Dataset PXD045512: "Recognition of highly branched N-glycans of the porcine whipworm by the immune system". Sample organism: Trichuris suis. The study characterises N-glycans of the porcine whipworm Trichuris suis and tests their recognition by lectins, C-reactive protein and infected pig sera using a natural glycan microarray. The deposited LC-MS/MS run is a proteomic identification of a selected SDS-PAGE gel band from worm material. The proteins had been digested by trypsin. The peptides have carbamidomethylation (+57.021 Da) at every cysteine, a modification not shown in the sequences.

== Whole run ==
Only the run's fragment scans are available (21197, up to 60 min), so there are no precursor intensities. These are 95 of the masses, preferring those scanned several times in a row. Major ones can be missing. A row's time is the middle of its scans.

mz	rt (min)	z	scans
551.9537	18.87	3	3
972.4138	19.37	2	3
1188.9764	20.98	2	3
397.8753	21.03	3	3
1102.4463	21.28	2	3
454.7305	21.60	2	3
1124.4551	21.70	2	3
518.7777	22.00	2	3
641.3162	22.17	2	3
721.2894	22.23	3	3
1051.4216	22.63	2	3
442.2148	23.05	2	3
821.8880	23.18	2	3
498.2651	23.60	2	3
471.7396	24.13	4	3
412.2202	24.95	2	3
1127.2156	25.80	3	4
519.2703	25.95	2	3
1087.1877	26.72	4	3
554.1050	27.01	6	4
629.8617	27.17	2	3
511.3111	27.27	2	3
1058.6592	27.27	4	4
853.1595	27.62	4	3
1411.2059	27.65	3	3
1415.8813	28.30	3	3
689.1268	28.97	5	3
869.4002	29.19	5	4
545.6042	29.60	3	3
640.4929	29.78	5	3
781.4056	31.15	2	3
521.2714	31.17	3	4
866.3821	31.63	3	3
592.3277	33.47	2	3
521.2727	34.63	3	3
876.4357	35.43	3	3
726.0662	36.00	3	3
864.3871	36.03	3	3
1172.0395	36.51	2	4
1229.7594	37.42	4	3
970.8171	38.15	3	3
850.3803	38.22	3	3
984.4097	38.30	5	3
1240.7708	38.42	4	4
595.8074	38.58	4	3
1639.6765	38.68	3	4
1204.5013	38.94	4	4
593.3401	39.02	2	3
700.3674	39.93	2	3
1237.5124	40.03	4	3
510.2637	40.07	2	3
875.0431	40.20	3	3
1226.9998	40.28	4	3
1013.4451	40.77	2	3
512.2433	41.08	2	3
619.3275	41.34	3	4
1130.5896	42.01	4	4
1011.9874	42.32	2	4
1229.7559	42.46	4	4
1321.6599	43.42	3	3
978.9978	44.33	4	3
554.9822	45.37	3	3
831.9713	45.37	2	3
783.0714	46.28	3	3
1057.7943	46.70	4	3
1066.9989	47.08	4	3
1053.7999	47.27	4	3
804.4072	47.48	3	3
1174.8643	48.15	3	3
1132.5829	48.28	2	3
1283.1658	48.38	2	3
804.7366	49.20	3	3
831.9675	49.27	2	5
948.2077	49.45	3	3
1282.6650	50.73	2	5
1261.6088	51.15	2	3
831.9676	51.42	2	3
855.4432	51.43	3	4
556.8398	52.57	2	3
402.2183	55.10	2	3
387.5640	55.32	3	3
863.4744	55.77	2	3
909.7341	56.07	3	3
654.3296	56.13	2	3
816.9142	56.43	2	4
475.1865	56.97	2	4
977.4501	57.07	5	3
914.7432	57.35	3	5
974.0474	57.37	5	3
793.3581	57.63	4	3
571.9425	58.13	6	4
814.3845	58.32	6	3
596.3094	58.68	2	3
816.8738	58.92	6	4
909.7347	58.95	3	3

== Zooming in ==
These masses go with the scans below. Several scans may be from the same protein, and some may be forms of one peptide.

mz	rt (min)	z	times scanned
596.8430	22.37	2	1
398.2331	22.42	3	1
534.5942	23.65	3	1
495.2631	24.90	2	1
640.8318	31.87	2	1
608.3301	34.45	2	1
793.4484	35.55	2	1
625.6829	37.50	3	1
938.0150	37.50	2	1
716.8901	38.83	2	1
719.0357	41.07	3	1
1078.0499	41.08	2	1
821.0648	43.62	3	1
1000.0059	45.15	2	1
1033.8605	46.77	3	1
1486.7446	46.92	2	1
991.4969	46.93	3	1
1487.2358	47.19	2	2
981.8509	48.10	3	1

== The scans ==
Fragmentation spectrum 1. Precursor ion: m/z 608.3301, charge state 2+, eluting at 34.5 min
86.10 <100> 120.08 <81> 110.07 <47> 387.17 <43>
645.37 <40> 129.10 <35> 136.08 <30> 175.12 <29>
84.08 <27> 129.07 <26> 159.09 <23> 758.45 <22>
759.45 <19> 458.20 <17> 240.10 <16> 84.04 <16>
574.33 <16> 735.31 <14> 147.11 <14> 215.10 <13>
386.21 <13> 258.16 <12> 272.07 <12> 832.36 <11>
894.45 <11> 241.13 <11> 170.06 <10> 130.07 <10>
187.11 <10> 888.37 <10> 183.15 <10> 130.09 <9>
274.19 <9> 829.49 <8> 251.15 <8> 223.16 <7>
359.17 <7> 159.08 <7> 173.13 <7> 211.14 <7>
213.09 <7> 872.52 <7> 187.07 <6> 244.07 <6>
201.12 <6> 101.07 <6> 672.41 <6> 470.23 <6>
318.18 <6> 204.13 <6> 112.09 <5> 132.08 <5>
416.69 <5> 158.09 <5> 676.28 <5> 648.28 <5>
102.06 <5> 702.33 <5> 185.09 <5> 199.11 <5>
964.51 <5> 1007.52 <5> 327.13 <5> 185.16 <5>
Marked peaks: y1 at 175.12 | y5 at 574.33 | y6 at 645.37 | y7 at 758.45 | y8 at 829.49 | b2 at 240.10 | b3 at 387.17 | b4 at 458.20 | y1-NH3 at 158.09 | a1 at 84.04 | a3 at 359.17 | immonium L/I at 86.10 | immonium Q at 101.07 | immonium R-NH3 at 112.09 | immonium F at 120.08
Candidate peptides: {"[Gln->pyro-Glu]-QQFALATQVAR": "99%"}
From: T-complex protein 1 subunit epsilon (M514_12085, A0A085NDH1)

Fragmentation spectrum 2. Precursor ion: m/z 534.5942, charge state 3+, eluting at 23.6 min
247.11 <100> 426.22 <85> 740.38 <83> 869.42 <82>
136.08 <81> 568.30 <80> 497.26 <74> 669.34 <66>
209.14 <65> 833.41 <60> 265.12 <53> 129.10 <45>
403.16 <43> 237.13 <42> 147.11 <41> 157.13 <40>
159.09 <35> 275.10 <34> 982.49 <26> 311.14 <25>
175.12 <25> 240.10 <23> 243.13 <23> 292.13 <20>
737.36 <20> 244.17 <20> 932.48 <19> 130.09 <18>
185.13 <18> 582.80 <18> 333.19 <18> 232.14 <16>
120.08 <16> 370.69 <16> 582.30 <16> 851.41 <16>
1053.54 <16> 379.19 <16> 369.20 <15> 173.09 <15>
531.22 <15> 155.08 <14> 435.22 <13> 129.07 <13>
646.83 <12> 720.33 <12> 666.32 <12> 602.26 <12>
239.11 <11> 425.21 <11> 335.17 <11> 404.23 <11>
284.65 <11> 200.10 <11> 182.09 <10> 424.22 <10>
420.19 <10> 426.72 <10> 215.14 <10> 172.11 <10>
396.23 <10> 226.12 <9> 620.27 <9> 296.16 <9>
Marked peaks: y1 at 175.12 | y2 at 232.14 | y3 at 369.20 | y4 at 426.22 | y5 at 497.26 | y6 at 568.30 | y6^2+ at 284.65 | y7 at 669.34 | y7^2+ at 335.17 | y8 at 740.38 | y8^2+ at 370.69 | y9 at 869.42 | y9^2+ at 435.22 | y11 at 1053.54 | b5 at 620.27 | y9-H2O at 851.41 | y12-H2O^2+ at 582.30 | b2-H2O at 275.10 | b3-H2O at 403.16 | b4-H2O at 531.22 | b5-H2O at 602.26 | a2 at 265.12 | internal AG at 129.07 | internal AT-H2O at 155.08 | internal AI-CO at 157.13 | internal QA-CO at 172.11 | internal AT at 173.09 | internal AI at 185.13 | internal QA at 200.10 | internal IE-CO at 215.14 | internal IE at 243.13 | internal YQ at 292.13 | internal YQQ at 420.19 | immonium Y at 136.08 | y12-H2O^2+ 13C at 582.80
Candidate peptides: {"EYQQAIEATAAGHGR": "99%"}
From: Enoyl-[acyl-carrier-protein] reductase, mitochondrial (M513_04024, A0A085NSU2)

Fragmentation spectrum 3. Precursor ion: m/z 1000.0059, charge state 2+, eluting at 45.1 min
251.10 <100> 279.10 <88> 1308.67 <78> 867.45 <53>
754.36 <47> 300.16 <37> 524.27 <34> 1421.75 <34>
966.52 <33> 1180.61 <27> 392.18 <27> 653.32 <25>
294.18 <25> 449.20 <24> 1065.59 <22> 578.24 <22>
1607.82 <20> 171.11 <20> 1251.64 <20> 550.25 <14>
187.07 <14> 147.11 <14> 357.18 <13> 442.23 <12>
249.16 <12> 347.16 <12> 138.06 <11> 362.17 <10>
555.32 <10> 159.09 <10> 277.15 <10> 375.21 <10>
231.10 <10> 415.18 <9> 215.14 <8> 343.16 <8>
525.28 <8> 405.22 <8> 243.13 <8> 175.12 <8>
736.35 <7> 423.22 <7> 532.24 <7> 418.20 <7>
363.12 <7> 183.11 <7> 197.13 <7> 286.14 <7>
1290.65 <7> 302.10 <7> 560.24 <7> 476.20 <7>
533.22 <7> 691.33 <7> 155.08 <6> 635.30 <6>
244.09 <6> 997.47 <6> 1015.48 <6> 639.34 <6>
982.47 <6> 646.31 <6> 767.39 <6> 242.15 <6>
Marked peaks: y1 at 147.11 | y2 at 294.18 | y3 at 423.22 | y4 at 524.27 | y5 at 653.32 | y6 at 754.36 | y7 at 867.45 | y8 at 966.52 | y9 at 1065.59 | y10 at 1180.61 | y11 at 1251.64 | y12 at 1308.67 | y13 at 1421.75 | y15 at 1607.82 | b2 at 279.10 | b3 at 392.18 | b4 at 449.20 | b5 at 578.24 | b6 at 691.33 | y2-NH3 at 277.15 | y3-H2O at 405.22 | y6-H2O at 736.35 | y12-H2O at 1290.65 | y14-NH3^2+ at 767.39 | b5-H2O at 560.24 | b10-H2O at 1015.48 | a2 at 251.10 | a5 at 550.25 | internal LG at 171.11 | internal GE at 187.07 | internal LT-H2O at 197.13 | internal LT at 215.14 | internal TE at 231.10 | internal LGA at 242.15 | internal EL at 243.13 | internal GAD at 244.09 | internal ADV at 286.14 | internal LGE at 300.16 | internal GADV at 343.16 | internal GELG at 357.18
Candidate peptides: {"DYLGELGADVVLTETEFK": "90%"}
From: Enoyl-[acyl-carrier-protein] reductase, mitochondrial (M513_04024, A0A085NSU2)

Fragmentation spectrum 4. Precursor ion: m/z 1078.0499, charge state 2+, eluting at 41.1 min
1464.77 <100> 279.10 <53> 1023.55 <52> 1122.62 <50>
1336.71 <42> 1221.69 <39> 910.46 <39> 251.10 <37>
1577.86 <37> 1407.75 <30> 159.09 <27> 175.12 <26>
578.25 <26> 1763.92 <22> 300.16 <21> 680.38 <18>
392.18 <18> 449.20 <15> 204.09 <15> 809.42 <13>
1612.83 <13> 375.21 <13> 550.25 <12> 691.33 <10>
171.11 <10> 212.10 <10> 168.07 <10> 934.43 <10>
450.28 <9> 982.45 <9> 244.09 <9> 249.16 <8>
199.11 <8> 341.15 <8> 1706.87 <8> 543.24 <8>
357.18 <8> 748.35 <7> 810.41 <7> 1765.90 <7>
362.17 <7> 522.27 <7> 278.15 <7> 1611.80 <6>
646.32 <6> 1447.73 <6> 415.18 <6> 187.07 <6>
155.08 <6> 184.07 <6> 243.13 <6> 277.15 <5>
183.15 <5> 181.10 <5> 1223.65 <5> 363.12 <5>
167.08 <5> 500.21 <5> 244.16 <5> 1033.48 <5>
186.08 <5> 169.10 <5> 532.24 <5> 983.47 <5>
Compared with scan 3, the neutral mass is about 156.09 Da heavier. Shared peaks include scan 3's b2, b3, b4, b5 and b6. Moved by the same mass: that scan's y6 to 910.46 (y7 here), y7 to 1023.55 (y8 here), y8 to 1122.62 (y9 here), y9 to 1221.69 (y10 here), y10 to 1336.71 (y11 here).
Marked peaks: y1 at 175.12 | y3 at 450.28 | y5 at 680.38 | y6 at 809.42 | y7 at 910.46 | y8 at 1023.55 | y9 at 1122.62 | y10 at 1221.69 | y11 at 1336.71 | y12 at 1407.75 | y13 at 1464.77 | y14 at 1577.86 | y16 at 1763.92 | b2 at 279.10 | b3 at 392.18 | b4 at 449.20 | b5 at 578.25 | b6 at 691.33 | b7 at 748.35 | b10 at 1033.48 | y13-NH3 at 1447.73 | a2 at 251.10 | a5 at 550.25 | internal LG at 171.11 | internal GE at 187.07 | internal EL at 243.13 | internal GAD at 244.09 | internal YL-CO at 249.16 | internal YL at 277.15 | internal LGE at 300.16 | internal GELG at 357.18
Candidate peptides: {"DYLGELGADVVLTETEFKR": "99%"}
From: Enoyl-[acyl-carrier-protein] reductase, mitochondrial (M513_04024, A0A085NSU2)

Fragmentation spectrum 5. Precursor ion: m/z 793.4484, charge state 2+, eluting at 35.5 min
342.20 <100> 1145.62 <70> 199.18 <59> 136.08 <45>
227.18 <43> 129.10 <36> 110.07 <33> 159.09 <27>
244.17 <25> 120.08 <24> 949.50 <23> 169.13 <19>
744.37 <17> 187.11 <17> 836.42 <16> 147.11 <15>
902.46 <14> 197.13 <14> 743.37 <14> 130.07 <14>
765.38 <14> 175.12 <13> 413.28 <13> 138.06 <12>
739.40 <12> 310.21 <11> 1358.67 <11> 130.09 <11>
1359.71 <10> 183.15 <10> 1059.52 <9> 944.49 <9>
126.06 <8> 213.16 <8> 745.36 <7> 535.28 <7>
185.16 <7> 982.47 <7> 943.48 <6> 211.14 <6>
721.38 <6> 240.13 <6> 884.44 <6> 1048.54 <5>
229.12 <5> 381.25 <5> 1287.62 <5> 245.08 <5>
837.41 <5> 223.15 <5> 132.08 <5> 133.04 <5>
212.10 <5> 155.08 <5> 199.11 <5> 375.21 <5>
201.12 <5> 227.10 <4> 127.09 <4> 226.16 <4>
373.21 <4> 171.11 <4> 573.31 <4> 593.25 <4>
Marked peaks: y1 at 147.11 | y2 at 244.17 | y4 at 535.28 | y6 at 765.38 | y7 at 836.42 | y8 at 949.50 | y10 at 1145.62 | y10^2+ at 573.31 | y12 at 1359.71 | b2 at 227.18 | b3 at 342.20 | y1-H2O at 129.10 | y1-NH3 at 130.09 | y2-H2O at 226.16 | a2 at 199.18 | internal VP-CO at 169.13 | internal VL-CO at 185.16 | internal VP at 197.13 | internal LD-CO at 201.12 | internal VL at 213.16 | internal LD at 229.12 | internal PVL at 310.21 | internal PVLA at 381.25 | immonium Y at 136.08
Candidate peptides: {"LLDVPVLATEQYPK": "99%"}
From: Isochorismatase-like domain-containing protein (M513_09707, A0A085LWU4)

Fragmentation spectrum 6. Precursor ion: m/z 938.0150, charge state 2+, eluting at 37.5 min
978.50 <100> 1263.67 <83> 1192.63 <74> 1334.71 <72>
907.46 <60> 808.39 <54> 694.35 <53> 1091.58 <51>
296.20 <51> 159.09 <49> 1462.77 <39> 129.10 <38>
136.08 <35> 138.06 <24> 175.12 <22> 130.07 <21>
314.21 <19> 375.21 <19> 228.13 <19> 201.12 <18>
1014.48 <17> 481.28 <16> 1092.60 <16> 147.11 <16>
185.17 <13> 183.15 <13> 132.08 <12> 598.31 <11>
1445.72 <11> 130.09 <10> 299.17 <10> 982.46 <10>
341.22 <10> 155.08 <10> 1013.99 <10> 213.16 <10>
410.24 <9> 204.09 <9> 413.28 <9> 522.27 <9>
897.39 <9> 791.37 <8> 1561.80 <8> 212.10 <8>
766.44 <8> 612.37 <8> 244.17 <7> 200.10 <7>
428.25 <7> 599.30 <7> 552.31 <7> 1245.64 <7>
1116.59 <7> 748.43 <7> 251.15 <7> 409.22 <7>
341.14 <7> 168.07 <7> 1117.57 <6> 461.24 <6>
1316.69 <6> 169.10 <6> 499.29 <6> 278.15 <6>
Marked peaks: y1 at 175.12 | y3 at 409.22 | y6 at 694.35 | y7 at 808.39 | y8 at 907.46 | y9 at 978.50 | y10 at 1091.58 | y11 at 1192.63 | y12 at 1263.67 | y13 at 1334.71 | y14 at 1462.77 | b2 at 201.12 | b3 at 314.21 | b4 at 413.28 | b6 at 612.37 | y7-NH3 at 791.37 | y13-H2O at 1316.69 | b3-H2O at 296.20 | b8-H2O at 766.44 | internal IV-CO at 185.17 | internal QA at 200.10 | internal NP at 212.10 | internal IV at 213.16 | internal VQ at 228.13 | internal VQA at 299.17 | internal IVQ at 341.22 | internal SIVQ at 428.25 | immonium Y at 136.08
Candidate peptides: {"LSIVQAATLAVNPSTAYR": "90%"}
From: Enoyl-[acyl-carrier-protein] reductase, mitochondrial (M513_04024, A0A085NSU2)

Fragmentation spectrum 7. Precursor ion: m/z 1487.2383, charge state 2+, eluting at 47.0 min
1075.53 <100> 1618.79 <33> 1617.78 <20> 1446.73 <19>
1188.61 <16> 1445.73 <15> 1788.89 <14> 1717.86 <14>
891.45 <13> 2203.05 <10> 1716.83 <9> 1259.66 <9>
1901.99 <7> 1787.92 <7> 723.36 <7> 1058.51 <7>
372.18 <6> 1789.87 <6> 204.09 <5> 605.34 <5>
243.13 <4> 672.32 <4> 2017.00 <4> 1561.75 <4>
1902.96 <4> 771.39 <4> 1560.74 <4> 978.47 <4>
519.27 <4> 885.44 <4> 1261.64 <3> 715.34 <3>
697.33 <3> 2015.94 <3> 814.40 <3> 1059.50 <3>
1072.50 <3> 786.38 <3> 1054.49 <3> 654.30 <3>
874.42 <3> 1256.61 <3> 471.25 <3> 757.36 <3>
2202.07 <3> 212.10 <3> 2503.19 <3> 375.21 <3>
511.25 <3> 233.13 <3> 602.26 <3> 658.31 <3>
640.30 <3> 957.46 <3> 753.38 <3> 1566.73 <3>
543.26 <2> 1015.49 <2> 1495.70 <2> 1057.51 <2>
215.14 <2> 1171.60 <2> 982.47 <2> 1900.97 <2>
Marked peaks: y4 at 519.27 | y6 at 723.36 | y8 at 891.45 | y9 at 978.47 | y10 at 1075.53 | y11 at 1188.61 | y12 at 1259.66 | y13 at 1445.73 | y14 at 1560.74 | y15 at 1617.78 | y16 at 1716.83 | y18 at 1900.97 | y20 at 2202.07 | b2 at 243.13 | b3 at 372.18 | b4 at 471.25 | b7 at 672.32 | b8 at 771.39 | b9 at 957.46 | b10 at 1072.50 | b12 at 1256.61 | y8-NH3 at 874.42 | y10-H2O at 1057.51 | y10-NH3 at 1058.51 | y11-NH3 at 1171.60 | y17-H2O^2+ at 885.44 | b7-H2O at 654.30 | b8-H2O at 753.38 | b10-H2O at 1054.49 | a2 at 215.14 | y13 13C at 1446.73 | y14 13C at 1561.75 | y15 13C at 1618.79
Candidate peptides: {"IEEVGSGVWDLAVGDWAIPSPAGFGTWR at M+1": "99%"}
From: Enoyl-[acyl-carrier-protein] reductase, mitochondrial (M513_04024, A0A085NSU2)

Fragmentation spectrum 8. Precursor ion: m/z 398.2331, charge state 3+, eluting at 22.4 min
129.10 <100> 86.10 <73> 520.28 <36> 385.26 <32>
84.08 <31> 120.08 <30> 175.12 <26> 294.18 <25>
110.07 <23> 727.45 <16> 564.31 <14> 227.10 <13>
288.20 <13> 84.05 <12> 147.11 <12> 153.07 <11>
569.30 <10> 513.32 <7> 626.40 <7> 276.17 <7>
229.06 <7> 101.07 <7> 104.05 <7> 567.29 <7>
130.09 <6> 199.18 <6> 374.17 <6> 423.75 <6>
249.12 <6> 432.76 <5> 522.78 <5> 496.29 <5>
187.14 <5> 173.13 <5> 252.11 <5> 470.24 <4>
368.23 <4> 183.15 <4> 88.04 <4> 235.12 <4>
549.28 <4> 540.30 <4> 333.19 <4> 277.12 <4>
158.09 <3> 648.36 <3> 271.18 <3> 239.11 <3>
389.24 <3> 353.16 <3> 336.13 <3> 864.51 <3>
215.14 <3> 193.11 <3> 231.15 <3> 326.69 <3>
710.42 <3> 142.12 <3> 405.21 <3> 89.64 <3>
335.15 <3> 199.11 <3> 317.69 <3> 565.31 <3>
Marked peaks: y1 at 175.12 | y2 at 288.20 | y3 at 385.26 | y4 at 513.32 | y5 at 626.40 | y6 at 727.45 | y7 at 864.51 | y7^2+ at 432.76 | y9^2+ at 540.30 | b2 at 215.14 | b5 at 567.29 | y1-NH3 at 158.09 | y2-NH3 at 271.18 | y3-NH3 at 368.23 | y4-NH3 at 496.29 | y6-NH3 at 710.42 | y7-H2O^2+ at 423.75 | b5-H2O at 549.28 | a2 at 187.14 | internal TNH-H2O at 335.15 | internal TNH at 353.16 | immonium Q-NH3 at 84.05 | immonium L/I at 86.10 | immonium Q at 101.07 | immonium H at 110.07
Candidate peptides: {"LTNHTLQPIR": "99%"}
From: Enoyl-[acyl-carrier-protein] reductase, mitochondrial (M513_04024, A0A085NSU2)

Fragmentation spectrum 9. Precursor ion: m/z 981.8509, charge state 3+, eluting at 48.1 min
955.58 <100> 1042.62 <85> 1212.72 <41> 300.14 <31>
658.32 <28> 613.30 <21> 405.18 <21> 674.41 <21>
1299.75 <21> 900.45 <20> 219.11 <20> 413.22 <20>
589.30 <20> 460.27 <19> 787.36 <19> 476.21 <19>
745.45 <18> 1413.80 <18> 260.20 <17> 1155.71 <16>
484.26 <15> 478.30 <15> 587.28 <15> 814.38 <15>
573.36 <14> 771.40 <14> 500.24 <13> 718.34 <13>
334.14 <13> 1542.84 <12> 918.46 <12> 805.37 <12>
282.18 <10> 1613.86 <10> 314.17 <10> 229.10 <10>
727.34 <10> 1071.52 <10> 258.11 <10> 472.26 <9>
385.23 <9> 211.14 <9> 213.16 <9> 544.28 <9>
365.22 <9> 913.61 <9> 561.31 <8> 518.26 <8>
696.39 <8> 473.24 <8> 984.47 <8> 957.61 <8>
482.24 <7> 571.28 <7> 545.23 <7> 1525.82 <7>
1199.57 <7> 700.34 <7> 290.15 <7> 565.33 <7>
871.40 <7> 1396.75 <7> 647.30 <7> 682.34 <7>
Marked peaks: y2 at 260.20 | y4 at 460.27 | y5 at 573.36 | y6 at 674.41 | y7 at 745.45 | y9 at 955.58 | y9^2+ at 478.30 | y10 at 1042.62 | y11 at 1155.71 | y12 at 1212.72 | y13 at 1299.75 | y14 at 1413.80 | y15 at 1542.84 | y16 at 1613.86 | b2 at 219.11 | b3 at 290.15 | b4 at 405.18 | b5 at 476.21 | b6 at 589.30 | b7 at 718.34 | b8 at 805.37 | b9 at 918.46 | y15-NH3 at 1525.82 | b7-H2O at 700.34 | b8-H2O at 787.36 | b9-H2O at 900.45 | b12-H2O at 1199.57 | internal IP at 211.14 | internal PM at 229.10 | internal ADA at 258.11 | internal PLA at 282.18 | internal PMA at 300.14 | internal ALE at 314.17 | internal FAD at 334.14 | internal IPMA at 413.22 | internal PMALA at 484.26 | internal PMALAE at 613.30
Candidate peptides: {"AFADALESIPMALAENSGLSPLATIAELK": "99%"}
From: T-complex protein 1 subunit epsilon (M514_12085, A0A085NDH1)

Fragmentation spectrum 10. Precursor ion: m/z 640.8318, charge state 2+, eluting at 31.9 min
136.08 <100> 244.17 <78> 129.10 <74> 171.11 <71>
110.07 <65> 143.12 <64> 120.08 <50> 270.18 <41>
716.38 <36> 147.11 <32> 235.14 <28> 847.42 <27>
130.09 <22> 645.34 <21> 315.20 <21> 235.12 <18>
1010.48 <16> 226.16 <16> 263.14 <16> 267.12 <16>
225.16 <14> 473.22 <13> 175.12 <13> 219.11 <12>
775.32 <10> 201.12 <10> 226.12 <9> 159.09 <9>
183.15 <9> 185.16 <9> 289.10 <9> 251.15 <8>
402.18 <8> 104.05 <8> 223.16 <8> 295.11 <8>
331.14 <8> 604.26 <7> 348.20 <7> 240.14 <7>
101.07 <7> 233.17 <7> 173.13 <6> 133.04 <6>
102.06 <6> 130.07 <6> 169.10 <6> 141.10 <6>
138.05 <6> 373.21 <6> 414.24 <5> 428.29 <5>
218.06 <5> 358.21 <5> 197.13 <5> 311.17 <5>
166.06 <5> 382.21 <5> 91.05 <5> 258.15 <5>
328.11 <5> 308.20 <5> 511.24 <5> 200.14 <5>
Marked peaks: y1 at 147.11 | y2 at 244.17 | y3 at 315.20 | y4 at 428.29 | y6 at 645.34 | y7 at 716.38 | y8 at 847.42 | y9 at 1010.48 | b2 at 171.11 | b3 at 270.18 | y1-H2O at 129.10 | y1-NH3 at 130.09 | y2-H2O at 226.16 | a2 at 143.12 | internal AP-CO at 141.10 | internal AP at 169.10 | internal GC at 218.06 | internal VY-CO at 235.14 | internal VY at 263.14 | internal YM-CO at 267.12 | internal AGC at 289.10 | internal YM at 295.11 | internal GCL at 331.14 | internal AGCL at 402.18 | immonium M at 104.05 | immonium C(cam) at 133.04 | immonium Y at 136.08
Candidate peptides: {"GIVYMAGCLAPK at M+1": "99%"}
From: Enoyl-[acyl-carrier-protein] reductase, mitochondrial (M513_04024, A0A085NSU2)

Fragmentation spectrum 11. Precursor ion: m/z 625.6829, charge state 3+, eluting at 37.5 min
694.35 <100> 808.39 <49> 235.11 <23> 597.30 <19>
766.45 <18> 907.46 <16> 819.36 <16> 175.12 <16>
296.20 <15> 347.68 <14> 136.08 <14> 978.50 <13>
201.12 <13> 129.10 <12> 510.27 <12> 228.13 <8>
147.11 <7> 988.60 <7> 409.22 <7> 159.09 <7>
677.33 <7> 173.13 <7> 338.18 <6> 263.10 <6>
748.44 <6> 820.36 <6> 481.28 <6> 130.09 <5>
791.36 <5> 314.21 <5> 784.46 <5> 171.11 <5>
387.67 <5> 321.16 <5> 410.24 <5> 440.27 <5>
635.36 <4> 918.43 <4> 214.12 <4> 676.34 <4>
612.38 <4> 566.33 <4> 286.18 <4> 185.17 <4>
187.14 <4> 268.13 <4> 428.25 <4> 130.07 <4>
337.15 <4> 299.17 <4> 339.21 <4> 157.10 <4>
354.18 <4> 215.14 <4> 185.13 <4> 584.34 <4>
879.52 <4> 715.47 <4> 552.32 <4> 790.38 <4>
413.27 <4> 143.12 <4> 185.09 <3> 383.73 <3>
The same neutral mass as scan 6, at another charge and at about the same time. Shared peaks include scan 6's b3, b4, y1, y3, y6, y7, y8 and y9.
Marked peaks: y1 at 175.12 | y2 at 338.18 | y3 at 409.22 | y4 at 510.27 | y5 at 597.30 | y6 at 694.35 | y6^2+ at 347.68 | y7 at 808.39 | y8 at 907.46 | y9 at 978.50 | b2 at 201.12 | b3 at 314.21 | b4 at 413.27 | b8 at 784.46 | y2-NH3 at 321.16 | y6-H2O at 676.34 | y6-NH3 at 677.33 | y7-H2O at 790.38 | y7-NH3 at 791.36 | b3-H2O at 296.20 | b8-H2O at 766.45 | b9-H2O at 879.52 | a2 at 173.13 | internal AV-CO at 143.12 | internal PS-CO at 157.10 | internal AV at 171.11 | internal PS at 185.09 | internal LA at 185.13 | internal TL-CO at 187.14 | internal VN at 214.12 | internal TL at 215.14 | internal VQ at 228.13 | internal AY at 235.11 | internal ATL at 286.18 | internal VQA at 299.17 | internal SIVQ at 428.25 | immonium Y at 136.08
Candidate peptides: {"LSIVQAATLAVNPSTAYR": "99%"}
From: Enoyl-[acyl-carrier-protein] reductase, mitochondrial (M513_04024, A0A085NSU2)

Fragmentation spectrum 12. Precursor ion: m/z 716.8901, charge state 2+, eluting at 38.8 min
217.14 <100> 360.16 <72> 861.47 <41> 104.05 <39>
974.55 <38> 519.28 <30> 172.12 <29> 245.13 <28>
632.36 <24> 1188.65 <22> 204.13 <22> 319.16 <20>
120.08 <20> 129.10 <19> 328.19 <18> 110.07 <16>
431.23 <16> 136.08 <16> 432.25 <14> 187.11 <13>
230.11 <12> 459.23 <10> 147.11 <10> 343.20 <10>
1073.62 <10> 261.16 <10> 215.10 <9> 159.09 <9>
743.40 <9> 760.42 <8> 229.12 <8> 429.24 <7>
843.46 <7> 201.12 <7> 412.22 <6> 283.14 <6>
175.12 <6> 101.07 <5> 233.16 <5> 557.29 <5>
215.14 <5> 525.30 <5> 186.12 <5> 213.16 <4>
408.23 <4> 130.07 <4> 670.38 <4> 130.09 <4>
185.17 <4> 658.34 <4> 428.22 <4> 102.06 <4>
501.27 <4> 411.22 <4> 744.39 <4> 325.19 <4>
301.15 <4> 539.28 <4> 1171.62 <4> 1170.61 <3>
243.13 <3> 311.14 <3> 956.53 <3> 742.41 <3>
Marked peaks: y1 at 147.11 | y2 at 204.13 | y3 at 319.16 | y4 at 432.25 | y5 at 519.28 | y6 at 632.36 | y7 at 760.42 | y8 at 861.47 | y9 at 974.55 | y10 at 1073.62 | y11 at 1188.65 | b2 at 245.13 | b3 at 360.16 | b4 at 459.23 | y1-H2O at 129.10 | y1-NH3 at 130.09 | y2-H2O at 186.12 | y2-NH3 at 187.11 | y3-H2O at 301.15 | y5-H2O at 501.27 | y7-H2O at 742.41 | y7-NH3 at 743.40 | y8-H2O at 843.46 | y11-NH3 at 1171.62 | a2 at 217.14 | a4 at 431.23 | internal VL-CO at 185.17 | internal LS at 201.12 | internal VL at 213.16 | internal DV at 215.10 | internal LT at 215.14 | internal LD at 229.12 | internal TQ at 230.11 | internal LTQ-H2O at 325.19 | internal LDV at 328.19 | internal LTQ at 343.20 | internal DVLT at 429.24 | immonium Q at 101.07 | immonium M at 104.05
Candidate peptides: {"MLDVLTQLSLDGK": "99%"}
From: Enoyl-[acyl-carrier-protein] reductase, mitochondrial (M513_04024, A0A085NSU2)

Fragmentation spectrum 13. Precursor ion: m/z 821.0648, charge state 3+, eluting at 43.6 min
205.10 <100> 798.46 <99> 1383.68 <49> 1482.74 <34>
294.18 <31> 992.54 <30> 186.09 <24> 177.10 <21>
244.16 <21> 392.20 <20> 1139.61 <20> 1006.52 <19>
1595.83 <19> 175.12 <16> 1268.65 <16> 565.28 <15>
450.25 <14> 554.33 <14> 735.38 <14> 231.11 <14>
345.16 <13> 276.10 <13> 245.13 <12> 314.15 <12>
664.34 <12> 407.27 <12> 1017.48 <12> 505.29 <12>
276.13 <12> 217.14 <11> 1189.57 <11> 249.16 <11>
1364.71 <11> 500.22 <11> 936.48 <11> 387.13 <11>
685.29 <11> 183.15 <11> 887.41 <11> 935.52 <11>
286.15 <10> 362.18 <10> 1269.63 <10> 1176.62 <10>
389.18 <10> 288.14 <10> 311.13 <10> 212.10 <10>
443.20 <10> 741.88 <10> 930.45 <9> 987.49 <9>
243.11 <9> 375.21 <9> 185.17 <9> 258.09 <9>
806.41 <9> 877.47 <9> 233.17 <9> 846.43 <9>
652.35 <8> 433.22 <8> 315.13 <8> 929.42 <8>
Marked peaks: y2 at 294.18 | y3 at 407.27 | y4 at 554.33 | y6 at 798.46 | y8 at 992.54 | y9 at 1139.61 | y10 at 1268.65 | y11 at 1383.68 | y12 at 1482.74 | y12^2+ at 741.88 | y13 at 1595.83 | b2 at 205.10 | b3 at 276.13 | a2 at 177.10 | internal GAG at 186.09 | internal ML-CO at 217.14 | internal GAGG at 243.11 | internal ML at 245.13 | internal GSM-H2O at 258.09 | internal GSM at 276.10 | internal GGAE at 315.13 | internal GSML at 389.18 | internal PFF at 392.20
Candidate peptides: {"FGAGGAEGSMLVDEFGHPFFLFK at M+1": "99%"}
From: T-complex protein 1 subunit epsilon (M514_12085, A0A085NDH1)

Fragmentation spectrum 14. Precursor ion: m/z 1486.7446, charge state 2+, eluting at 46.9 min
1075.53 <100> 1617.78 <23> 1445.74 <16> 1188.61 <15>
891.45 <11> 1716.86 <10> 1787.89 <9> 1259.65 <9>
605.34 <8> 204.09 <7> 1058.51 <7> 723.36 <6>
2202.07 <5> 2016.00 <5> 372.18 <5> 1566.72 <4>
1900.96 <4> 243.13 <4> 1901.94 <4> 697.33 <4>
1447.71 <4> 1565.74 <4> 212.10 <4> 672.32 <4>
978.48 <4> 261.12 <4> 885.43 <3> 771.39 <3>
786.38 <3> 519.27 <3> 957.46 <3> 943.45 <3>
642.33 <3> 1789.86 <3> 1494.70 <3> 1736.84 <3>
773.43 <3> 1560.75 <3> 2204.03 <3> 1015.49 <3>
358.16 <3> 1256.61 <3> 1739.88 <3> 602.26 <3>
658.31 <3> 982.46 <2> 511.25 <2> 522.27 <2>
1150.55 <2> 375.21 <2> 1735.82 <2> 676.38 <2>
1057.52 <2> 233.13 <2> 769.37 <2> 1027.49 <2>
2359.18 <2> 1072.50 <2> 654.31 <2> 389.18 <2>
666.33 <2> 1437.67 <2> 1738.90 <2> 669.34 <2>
Marked peaks: y4 at 519.27 | y5 at 666.33 | y6 at 723.36 | y8 at 891.45 | y9 at 978.48 | y10 at 1075.53 | y11 at 1188.61 | y12 at 1259.65 | y13 at 1445.74 | y14 at 1560.75 | y15 at 1617.78 | y16 at 1716.86 | y17 at 1787.89 | y18 at 1900.96 | y19 at 2016.00 | y20 at 2202.07 | b2 at 243.13 | b3 at 372.18 | b7 at 672.32 | b8 at 771.39 | b9 at 957.46 | b10 at 1072.50 | b12 at 1256.61 | y10-H2O at 1057.52 | y10-NH3 at 1058.51 | y17-H2O^2+ at 885.43 | b7-H2O at 654.31 | internal EEV at 358.16
Candidate peptides: {"IEEVGSGVWDLAVGDWAIPSPAGFGTWR": "90%"}
From: Enoyl-[acyl-carrier-protein] reductase, mitochondrial (M513_04024, A0A085NSU2)

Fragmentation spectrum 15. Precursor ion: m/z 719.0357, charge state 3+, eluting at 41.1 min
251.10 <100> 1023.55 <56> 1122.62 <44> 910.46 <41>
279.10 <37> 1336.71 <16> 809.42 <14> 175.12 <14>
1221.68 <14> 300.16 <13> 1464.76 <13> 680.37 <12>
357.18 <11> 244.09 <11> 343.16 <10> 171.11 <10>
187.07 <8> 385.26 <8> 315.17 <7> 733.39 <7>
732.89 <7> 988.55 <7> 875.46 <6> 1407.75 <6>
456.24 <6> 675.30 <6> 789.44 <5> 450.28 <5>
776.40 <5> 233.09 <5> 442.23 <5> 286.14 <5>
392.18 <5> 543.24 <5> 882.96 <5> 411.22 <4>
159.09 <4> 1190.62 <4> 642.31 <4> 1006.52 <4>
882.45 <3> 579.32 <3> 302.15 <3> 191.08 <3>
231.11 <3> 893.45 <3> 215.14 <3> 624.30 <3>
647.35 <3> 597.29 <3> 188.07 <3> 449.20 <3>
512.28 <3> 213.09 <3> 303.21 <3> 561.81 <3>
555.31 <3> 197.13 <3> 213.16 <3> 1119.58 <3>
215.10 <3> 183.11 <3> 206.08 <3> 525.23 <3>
The same neutral mass as scan 4, at another charge and at about the same time. The peaks in common include that scan's y6, y7, y8, y9, y10, y11, y12 and y13.
Marked peaks: y1 at 175.12 | y2 at 303.21 | y3 at 450.28 | y4 at 579.32 | y5 at 680.37 | y6 at 809.42 | y7 at 910.46 | y8 at 1023.55 | y8^2+ at 512.28 | y9 at 1122.62 | y9^2+ at 561.81 | y10 at 1221.68 | y11 at 1336.71 | y12 at 1407.75 | y13 at 1464.76 | y13^2+ at 732.89 | y14^2+ at 789.44 | y16^2+ at 882.45 | b2 at 279.10 | b3 at 392.18 | b4 at 449.20 | y8-NH3 at 1006.52 | a2 at 251.10 | internal LG at 171.11 | internal GE at 187.07 | internal LT-H2O at 197.13 | internal VL at 213.16 | internal DV at 215.10 | internal LT at 215.14 | internal GAD at 244.09 | internal ADV at 286.14 | internal LGE at 300.16 | internal GADV at 343.16 | internal GELG at 357.18 | y13^2+ 13C at 733.39
Candidate peptides: {"DYLGELGADVVLTETEFKR": "99%"}
From: Enoyl-[acyl-carrier-protein] reductase, mitochondrial (M513_04024, A0A085NSU2)

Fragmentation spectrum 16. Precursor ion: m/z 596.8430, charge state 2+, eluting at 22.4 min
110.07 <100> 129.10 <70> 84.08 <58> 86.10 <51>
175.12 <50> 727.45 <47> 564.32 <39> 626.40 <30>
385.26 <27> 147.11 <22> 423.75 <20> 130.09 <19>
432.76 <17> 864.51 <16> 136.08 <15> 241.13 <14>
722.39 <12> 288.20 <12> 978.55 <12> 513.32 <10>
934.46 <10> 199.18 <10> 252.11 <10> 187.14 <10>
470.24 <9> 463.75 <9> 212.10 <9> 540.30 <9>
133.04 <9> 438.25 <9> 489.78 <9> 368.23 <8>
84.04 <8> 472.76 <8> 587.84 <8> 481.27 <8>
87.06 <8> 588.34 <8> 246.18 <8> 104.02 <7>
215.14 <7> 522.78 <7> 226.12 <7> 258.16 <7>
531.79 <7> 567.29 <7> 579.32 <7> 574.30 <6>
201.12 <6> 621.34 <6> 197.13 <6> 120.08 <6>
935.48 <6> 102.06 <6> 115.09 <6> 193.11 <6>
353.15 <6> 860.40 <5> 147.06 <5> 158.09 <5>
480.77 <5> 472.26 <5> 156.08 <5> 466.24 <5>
Same neutral mass as scan 8, at another charge and at about the same time. Shared peaks include scan 8's y2, y3, y4, y5, y6, y7, y7^2+ and y9^2+.
Marked peaks: y1 at 175.12 | y2 at 288.20 | y3 at 385.26 | y4 at 513.32 | y5 at 626.40 | y6 at 727.45 | y7 at 864.51 | y7^2+ at 432.76 | y8 at 978.55 | y8^2+ at 489.78 | y9^2+ at 540.30 | b2 at 215.14 | b4 at 466.24 | b5 at 567.29 | y1-NH3 at 158.09 | y3-NH3 at 368.23 | y7-H2O^2+ at 423.75 | y8-H2O^2+ at 480.77 | y8-NH3^2+ at 481.27 | y9-NH3^2+ at 531.79 | b2-H2O at 197.13 | a2 at 187.14 | a4 at 438.25 | p-H2O^2+ at 587.84 | p-NH3^2+ at 588.34 | internal QP at 226.12 | internal NH at 252.11 | internal TNH at 353.15 | immonium Q-NH3 at 84.04 | immonium L/I at 86.10 | immonium N at 87.06 | immonium H at 110.07
Candidate peptides: {"LTNHTLQPIR": "99%"}
From: Enoyl-[acyl-carrier-protein] reductase, mitochondrial (M513_04024, A0A085NSU2)

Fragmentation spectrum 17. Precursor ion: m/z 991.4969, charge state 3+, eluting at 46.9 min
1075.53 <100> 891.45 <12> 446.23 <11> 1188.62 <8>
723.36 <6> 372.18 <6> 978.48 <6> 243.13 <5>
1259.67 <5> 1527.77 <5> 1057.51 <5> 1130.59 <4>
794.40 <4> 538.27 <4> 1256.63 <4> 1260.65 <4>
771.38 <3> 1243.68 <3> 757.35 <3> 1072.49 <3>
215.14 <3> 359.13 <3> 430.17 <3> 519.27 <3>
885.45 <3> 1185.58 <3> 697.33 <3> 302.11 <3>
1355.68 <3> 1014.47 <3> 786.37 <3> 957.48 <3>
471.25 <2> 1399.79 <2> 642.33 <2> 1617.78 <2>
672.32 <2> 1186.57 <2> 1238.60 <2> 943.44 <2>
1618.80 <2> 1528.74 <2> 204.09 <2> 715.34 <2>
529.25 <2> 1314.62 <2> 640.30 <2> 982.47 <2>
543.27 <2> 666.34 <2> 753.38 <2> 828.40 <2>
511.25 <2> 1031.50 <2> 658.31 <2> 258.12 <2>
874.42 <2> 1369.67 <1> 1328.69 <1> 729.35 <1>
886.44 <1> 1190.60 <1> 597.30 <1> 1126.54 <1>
The same neutral mass as scan 14, at another charge and at about the same time. Shared peaks include scan 14's y5, y6, y8, y9, y10, y11, y12 and y15.
Marked peaks: y4 at 519.27 | y5 at 666.34 | y6 at 723.36 | y7 at 794.40 | y8 at 891.45 | y8^2+ at 446.23 | y9 at 978.48 | y10 at 1075.53 | y10^2+ at 538.27 | y11 at 1188.62 | y12 at 1259.67 | y15 at 1617.78 | b2 at 243.13 | b3 at 372.18 | b4 at 471.25 | b7 at 672.32 | b8 at 771.38 | b9 at 957.48 | b10 at 1072.49 | b11 at 1185.58 | b12 at 1256.63 | b13 at 1355.68 | y8-NH3 at 874.42 | y10-H2O at 1057.51 | y17-H2O^2+ at 885.45 | b8-H2O at 753.38 | b12-H2O at 1238.60 | a2 at 215.14 | internal WA at 258.12 | internal WD at 302.11 | internal GDW at 359.13
Candidate peptides: {"IEEVGSGVWDLAVGDWAIPSPAGFGTWR": "90%"}
From: Enoyl-[acyl-carrier-protein] reductase, mitochondrial (M513_04024, A0A085NSU2)

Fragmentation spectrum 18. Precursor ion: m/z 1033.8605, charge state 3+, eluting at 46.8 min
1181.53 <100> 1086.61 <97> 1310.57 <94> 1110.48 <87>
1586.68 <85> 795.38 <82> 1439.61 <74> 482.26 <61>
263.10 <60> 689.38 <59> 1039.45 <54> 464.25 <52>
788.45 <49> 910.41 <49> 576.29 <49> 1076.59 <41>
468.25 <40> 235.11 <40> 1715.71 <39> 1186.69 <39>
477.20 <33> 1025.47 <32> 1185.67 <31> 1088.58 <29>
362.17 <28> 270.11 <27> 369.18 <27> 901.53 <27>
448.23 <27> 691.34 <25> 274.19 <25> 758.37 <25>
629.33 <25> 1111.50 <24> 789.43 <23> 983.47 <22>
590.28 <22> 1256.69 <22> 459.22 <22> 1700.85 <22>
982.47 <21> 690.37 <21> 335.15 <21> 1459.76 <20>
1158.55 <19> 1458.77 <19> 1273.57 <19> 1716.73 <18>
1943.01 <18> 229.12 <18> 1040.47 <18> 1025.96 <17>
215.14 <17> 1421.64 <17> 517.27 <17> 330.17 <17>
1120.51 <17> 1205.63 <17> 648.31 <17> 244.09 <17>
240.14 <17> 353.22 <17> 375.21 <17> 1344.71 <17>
Marked peaks: y2 at 335.15 | y3 at 448.23 | y4 at 576.29 | y5 at 689.38 | y6 at 788.45 | y7 at 901.53 | y9 at 1086.61 | y10 at 1185.67 | y13 at 1458.77 | y16 at 1700.85 | b2 at 263.10 | b3 at 362.17 | b4 at 477.20 | b5 at 590.28 | b6 at 691.34 | b11 at 1158.55 | a2 at 235.11 | internal GAN[Deamidated] at 244.09 | internal PGD at 270.11 | internal DLT at 330.17 | internal PGDV at 369.18 | internal PGDVV at 468.25 | y13 13C at 1459.76
Candidate peptides: {"DFVDLTPGDVVIQNGAN[Deamidated]SAVGQLVIQLCR": "45%", "DFVDLTPGDVVIQN[Deamidated]GANSAVGQLVIQLCR": "35%", "DFVDLTPGDVVIQ[Deamidated]NGANSAVGQLVIQLCR": "5%", "anything else": "15%"}
Too few site-determining ions to place the modification firmly.
From: Enoyl-[acyl-carrier-protein] reductase, mitochondrial (M513_04024, A0A085NSU2)

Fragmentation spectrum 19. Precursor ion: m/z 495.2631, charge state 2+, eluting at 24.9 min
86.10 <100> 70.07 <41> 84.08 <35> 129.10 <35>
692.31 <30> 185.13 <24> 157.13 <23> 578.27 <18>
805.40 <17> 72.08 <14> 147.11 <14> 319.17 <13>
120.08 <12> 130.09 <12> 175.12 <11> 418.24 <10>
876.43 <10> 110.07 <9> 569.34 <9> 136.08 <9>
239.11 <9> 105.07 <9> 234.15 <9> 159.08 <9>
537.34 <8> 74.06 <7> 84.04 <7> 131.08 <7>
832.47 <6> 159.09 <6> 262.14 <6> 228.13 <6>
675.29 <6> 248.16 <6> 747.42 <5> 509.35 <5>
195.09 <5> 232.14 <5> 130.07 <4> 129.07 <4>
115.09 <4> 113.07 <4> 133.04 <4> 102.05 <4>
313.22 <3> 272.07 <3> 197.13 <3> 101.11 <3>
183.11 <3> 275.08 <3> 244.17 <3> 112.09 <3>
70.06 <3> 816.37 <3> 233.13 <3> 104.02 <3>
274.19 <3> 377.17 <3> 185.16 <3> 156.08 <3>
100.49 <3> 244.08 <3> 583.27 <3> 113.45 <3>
Marked peaks: y1 at 175.12 | y2 at 232.14 | y3 at 319.17 | y4 at 418.24 | y5 at 578.27 | y6 at 692.31 | y7 at 805.40 | y8 at 876.43 | b2 at 185.13 | y6-NH3 at 675.29 | a2 at 157.13 | internal LN at 228.13 | internal NC at 275.08 | immonium V at 72.08 | immonium L/I at 86.10 | immonium R-NH3 at 112.09 | immonium C(cam) at 133.04
Candidate peptides: {"LALNCVSGR": "99%"}
From: Enoyl-[acyl-carrier-protein] reductase, mitochondrial (M513_04024, A0A085NSU2)

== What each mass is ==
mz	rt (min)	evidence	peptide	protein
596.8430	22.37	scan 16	LTNHTLQPIR	Enoyl-[acyl-carrier-protein] reductase, mitochondrial (A0A085NSU2)
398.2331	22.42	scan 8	LTNHTLQPIR	Enoyl-[acyl-carrier-protein] reductase, mitochondrial (A0A085NSU2)
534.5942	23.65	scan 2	EYQQAIEATAAGHGR	Enoyl-[acyl-carrier-protein] reductase, mitochondrial (A0A085NSU2)
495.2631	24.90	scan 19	LALNCVSGR	Enoyl-[acyl-carrier-protein] reductase, mitochondrial (A0A085NSU2)
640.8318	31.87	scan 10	GIVYMAGCLAPK at M+1	Enoyl-[acyl-carrier-protein] reductase, mitochondrial (A0A085NSU2)
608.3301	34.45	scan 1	[Gln->pyro-Glu]-QQFALATQVAR	T-complex protein 1 subunit epsilon (A0A085NDH1)
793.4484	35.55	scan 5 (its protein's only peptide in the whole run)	LLDVPVLATEQYPK	Isochorismatase-like domain-containing protein (A0A085LWU4) (rests on one peptide)
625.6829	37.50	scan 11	LSIVQAATLAVNPSTAYR	Enoyl-[acyl-carrier-protein] reductase, mitochondrial (A0A085NSU2)
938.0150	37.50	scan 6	LSIVQAATLAVNPSTAYR	Enoyl-[acyl-carrier-protein] reductase, mitochondrial (A0A085NSU2)
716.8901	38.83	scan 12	MLDVLTQLSLDGK	Enoyl-[acyl-carrier-protein] reductase, mitochondrial (A0A085NSU2)
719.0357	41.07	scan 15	DYLGELGADVVLTETEFKR	Enoyl-[acyl-carrier-protein] reductase, mitochondrial (A0A085NSU2)
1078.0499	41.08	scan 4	DYLGELGADVVLTETEFKR	Enoyl-[acyl-carrier-protein] reductase, mitochondrial (A0A085NSU2)
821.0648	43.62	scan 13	FGAGGAEGSMLVDEFGHPFFLFK at M+1	T-complex protein 1 subunit epsilon (A0A085NDH1)
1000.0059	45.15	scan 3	DYLGELGADVVLTETEFK	Enoyl-[acyl-carrier-protein] reductase, mitochondrial (A0A085NSU2)
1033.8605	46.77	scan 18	DFVDLTPGDVVIQNGAN[Deamidated]SAVGQLVIQLCR (site uncertain)	Enoyl-[acyl-carrier-protein] reductase, mitochondrial (A0A085NSU2)
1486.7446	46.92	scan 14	IEEVGSGVWDLAVGDWAIPSPAGFGTWR	Enoyl-[acyl-carrier-protein] reductase, mitochondrial (A0A085NSU2)
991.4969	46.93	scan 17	IEEVGSGVWDLAVGDWAIPSPAGFGTWR	Enoyl-[acyl-carrier-protein] reductase, mitochondrial (A0A085NSU2)
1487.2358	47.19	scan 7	IEEVGSGVWDLAVGDWAIPSPAGFGTWR at M+1	Enoyl-[acyl-carrier-protein] reductase, mitochondrial (A0A085NSU2)
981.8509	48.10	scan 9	AFADALESIPMALAENSGLSPLATIAELK	T-complex protein 1 subunit epsilon (A0A085NDH1)

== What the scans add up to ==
- Scans 1, 9 and 13: 3 peptides of T-complex protein 1 subunit epsilon (M514_12085, A0A085NDH1). These scans cover residues 3-25, 455-483 and 519-529 of its 547 residues.
- Scans 2, 3, 4, 6, 7, 8, 10, 11, 12, 14, 15, 16, 17, 18 and 19: 10 peptides of Enoyl-[acyl-carrier-protein] reductase, mitochondrial (M513_04024, A0A085NSU2). These scans cover residues 44-53, 96-123, 140-157, 161-189, 211-229, 243-263, 312-324 and 337-351 of its 382 residues.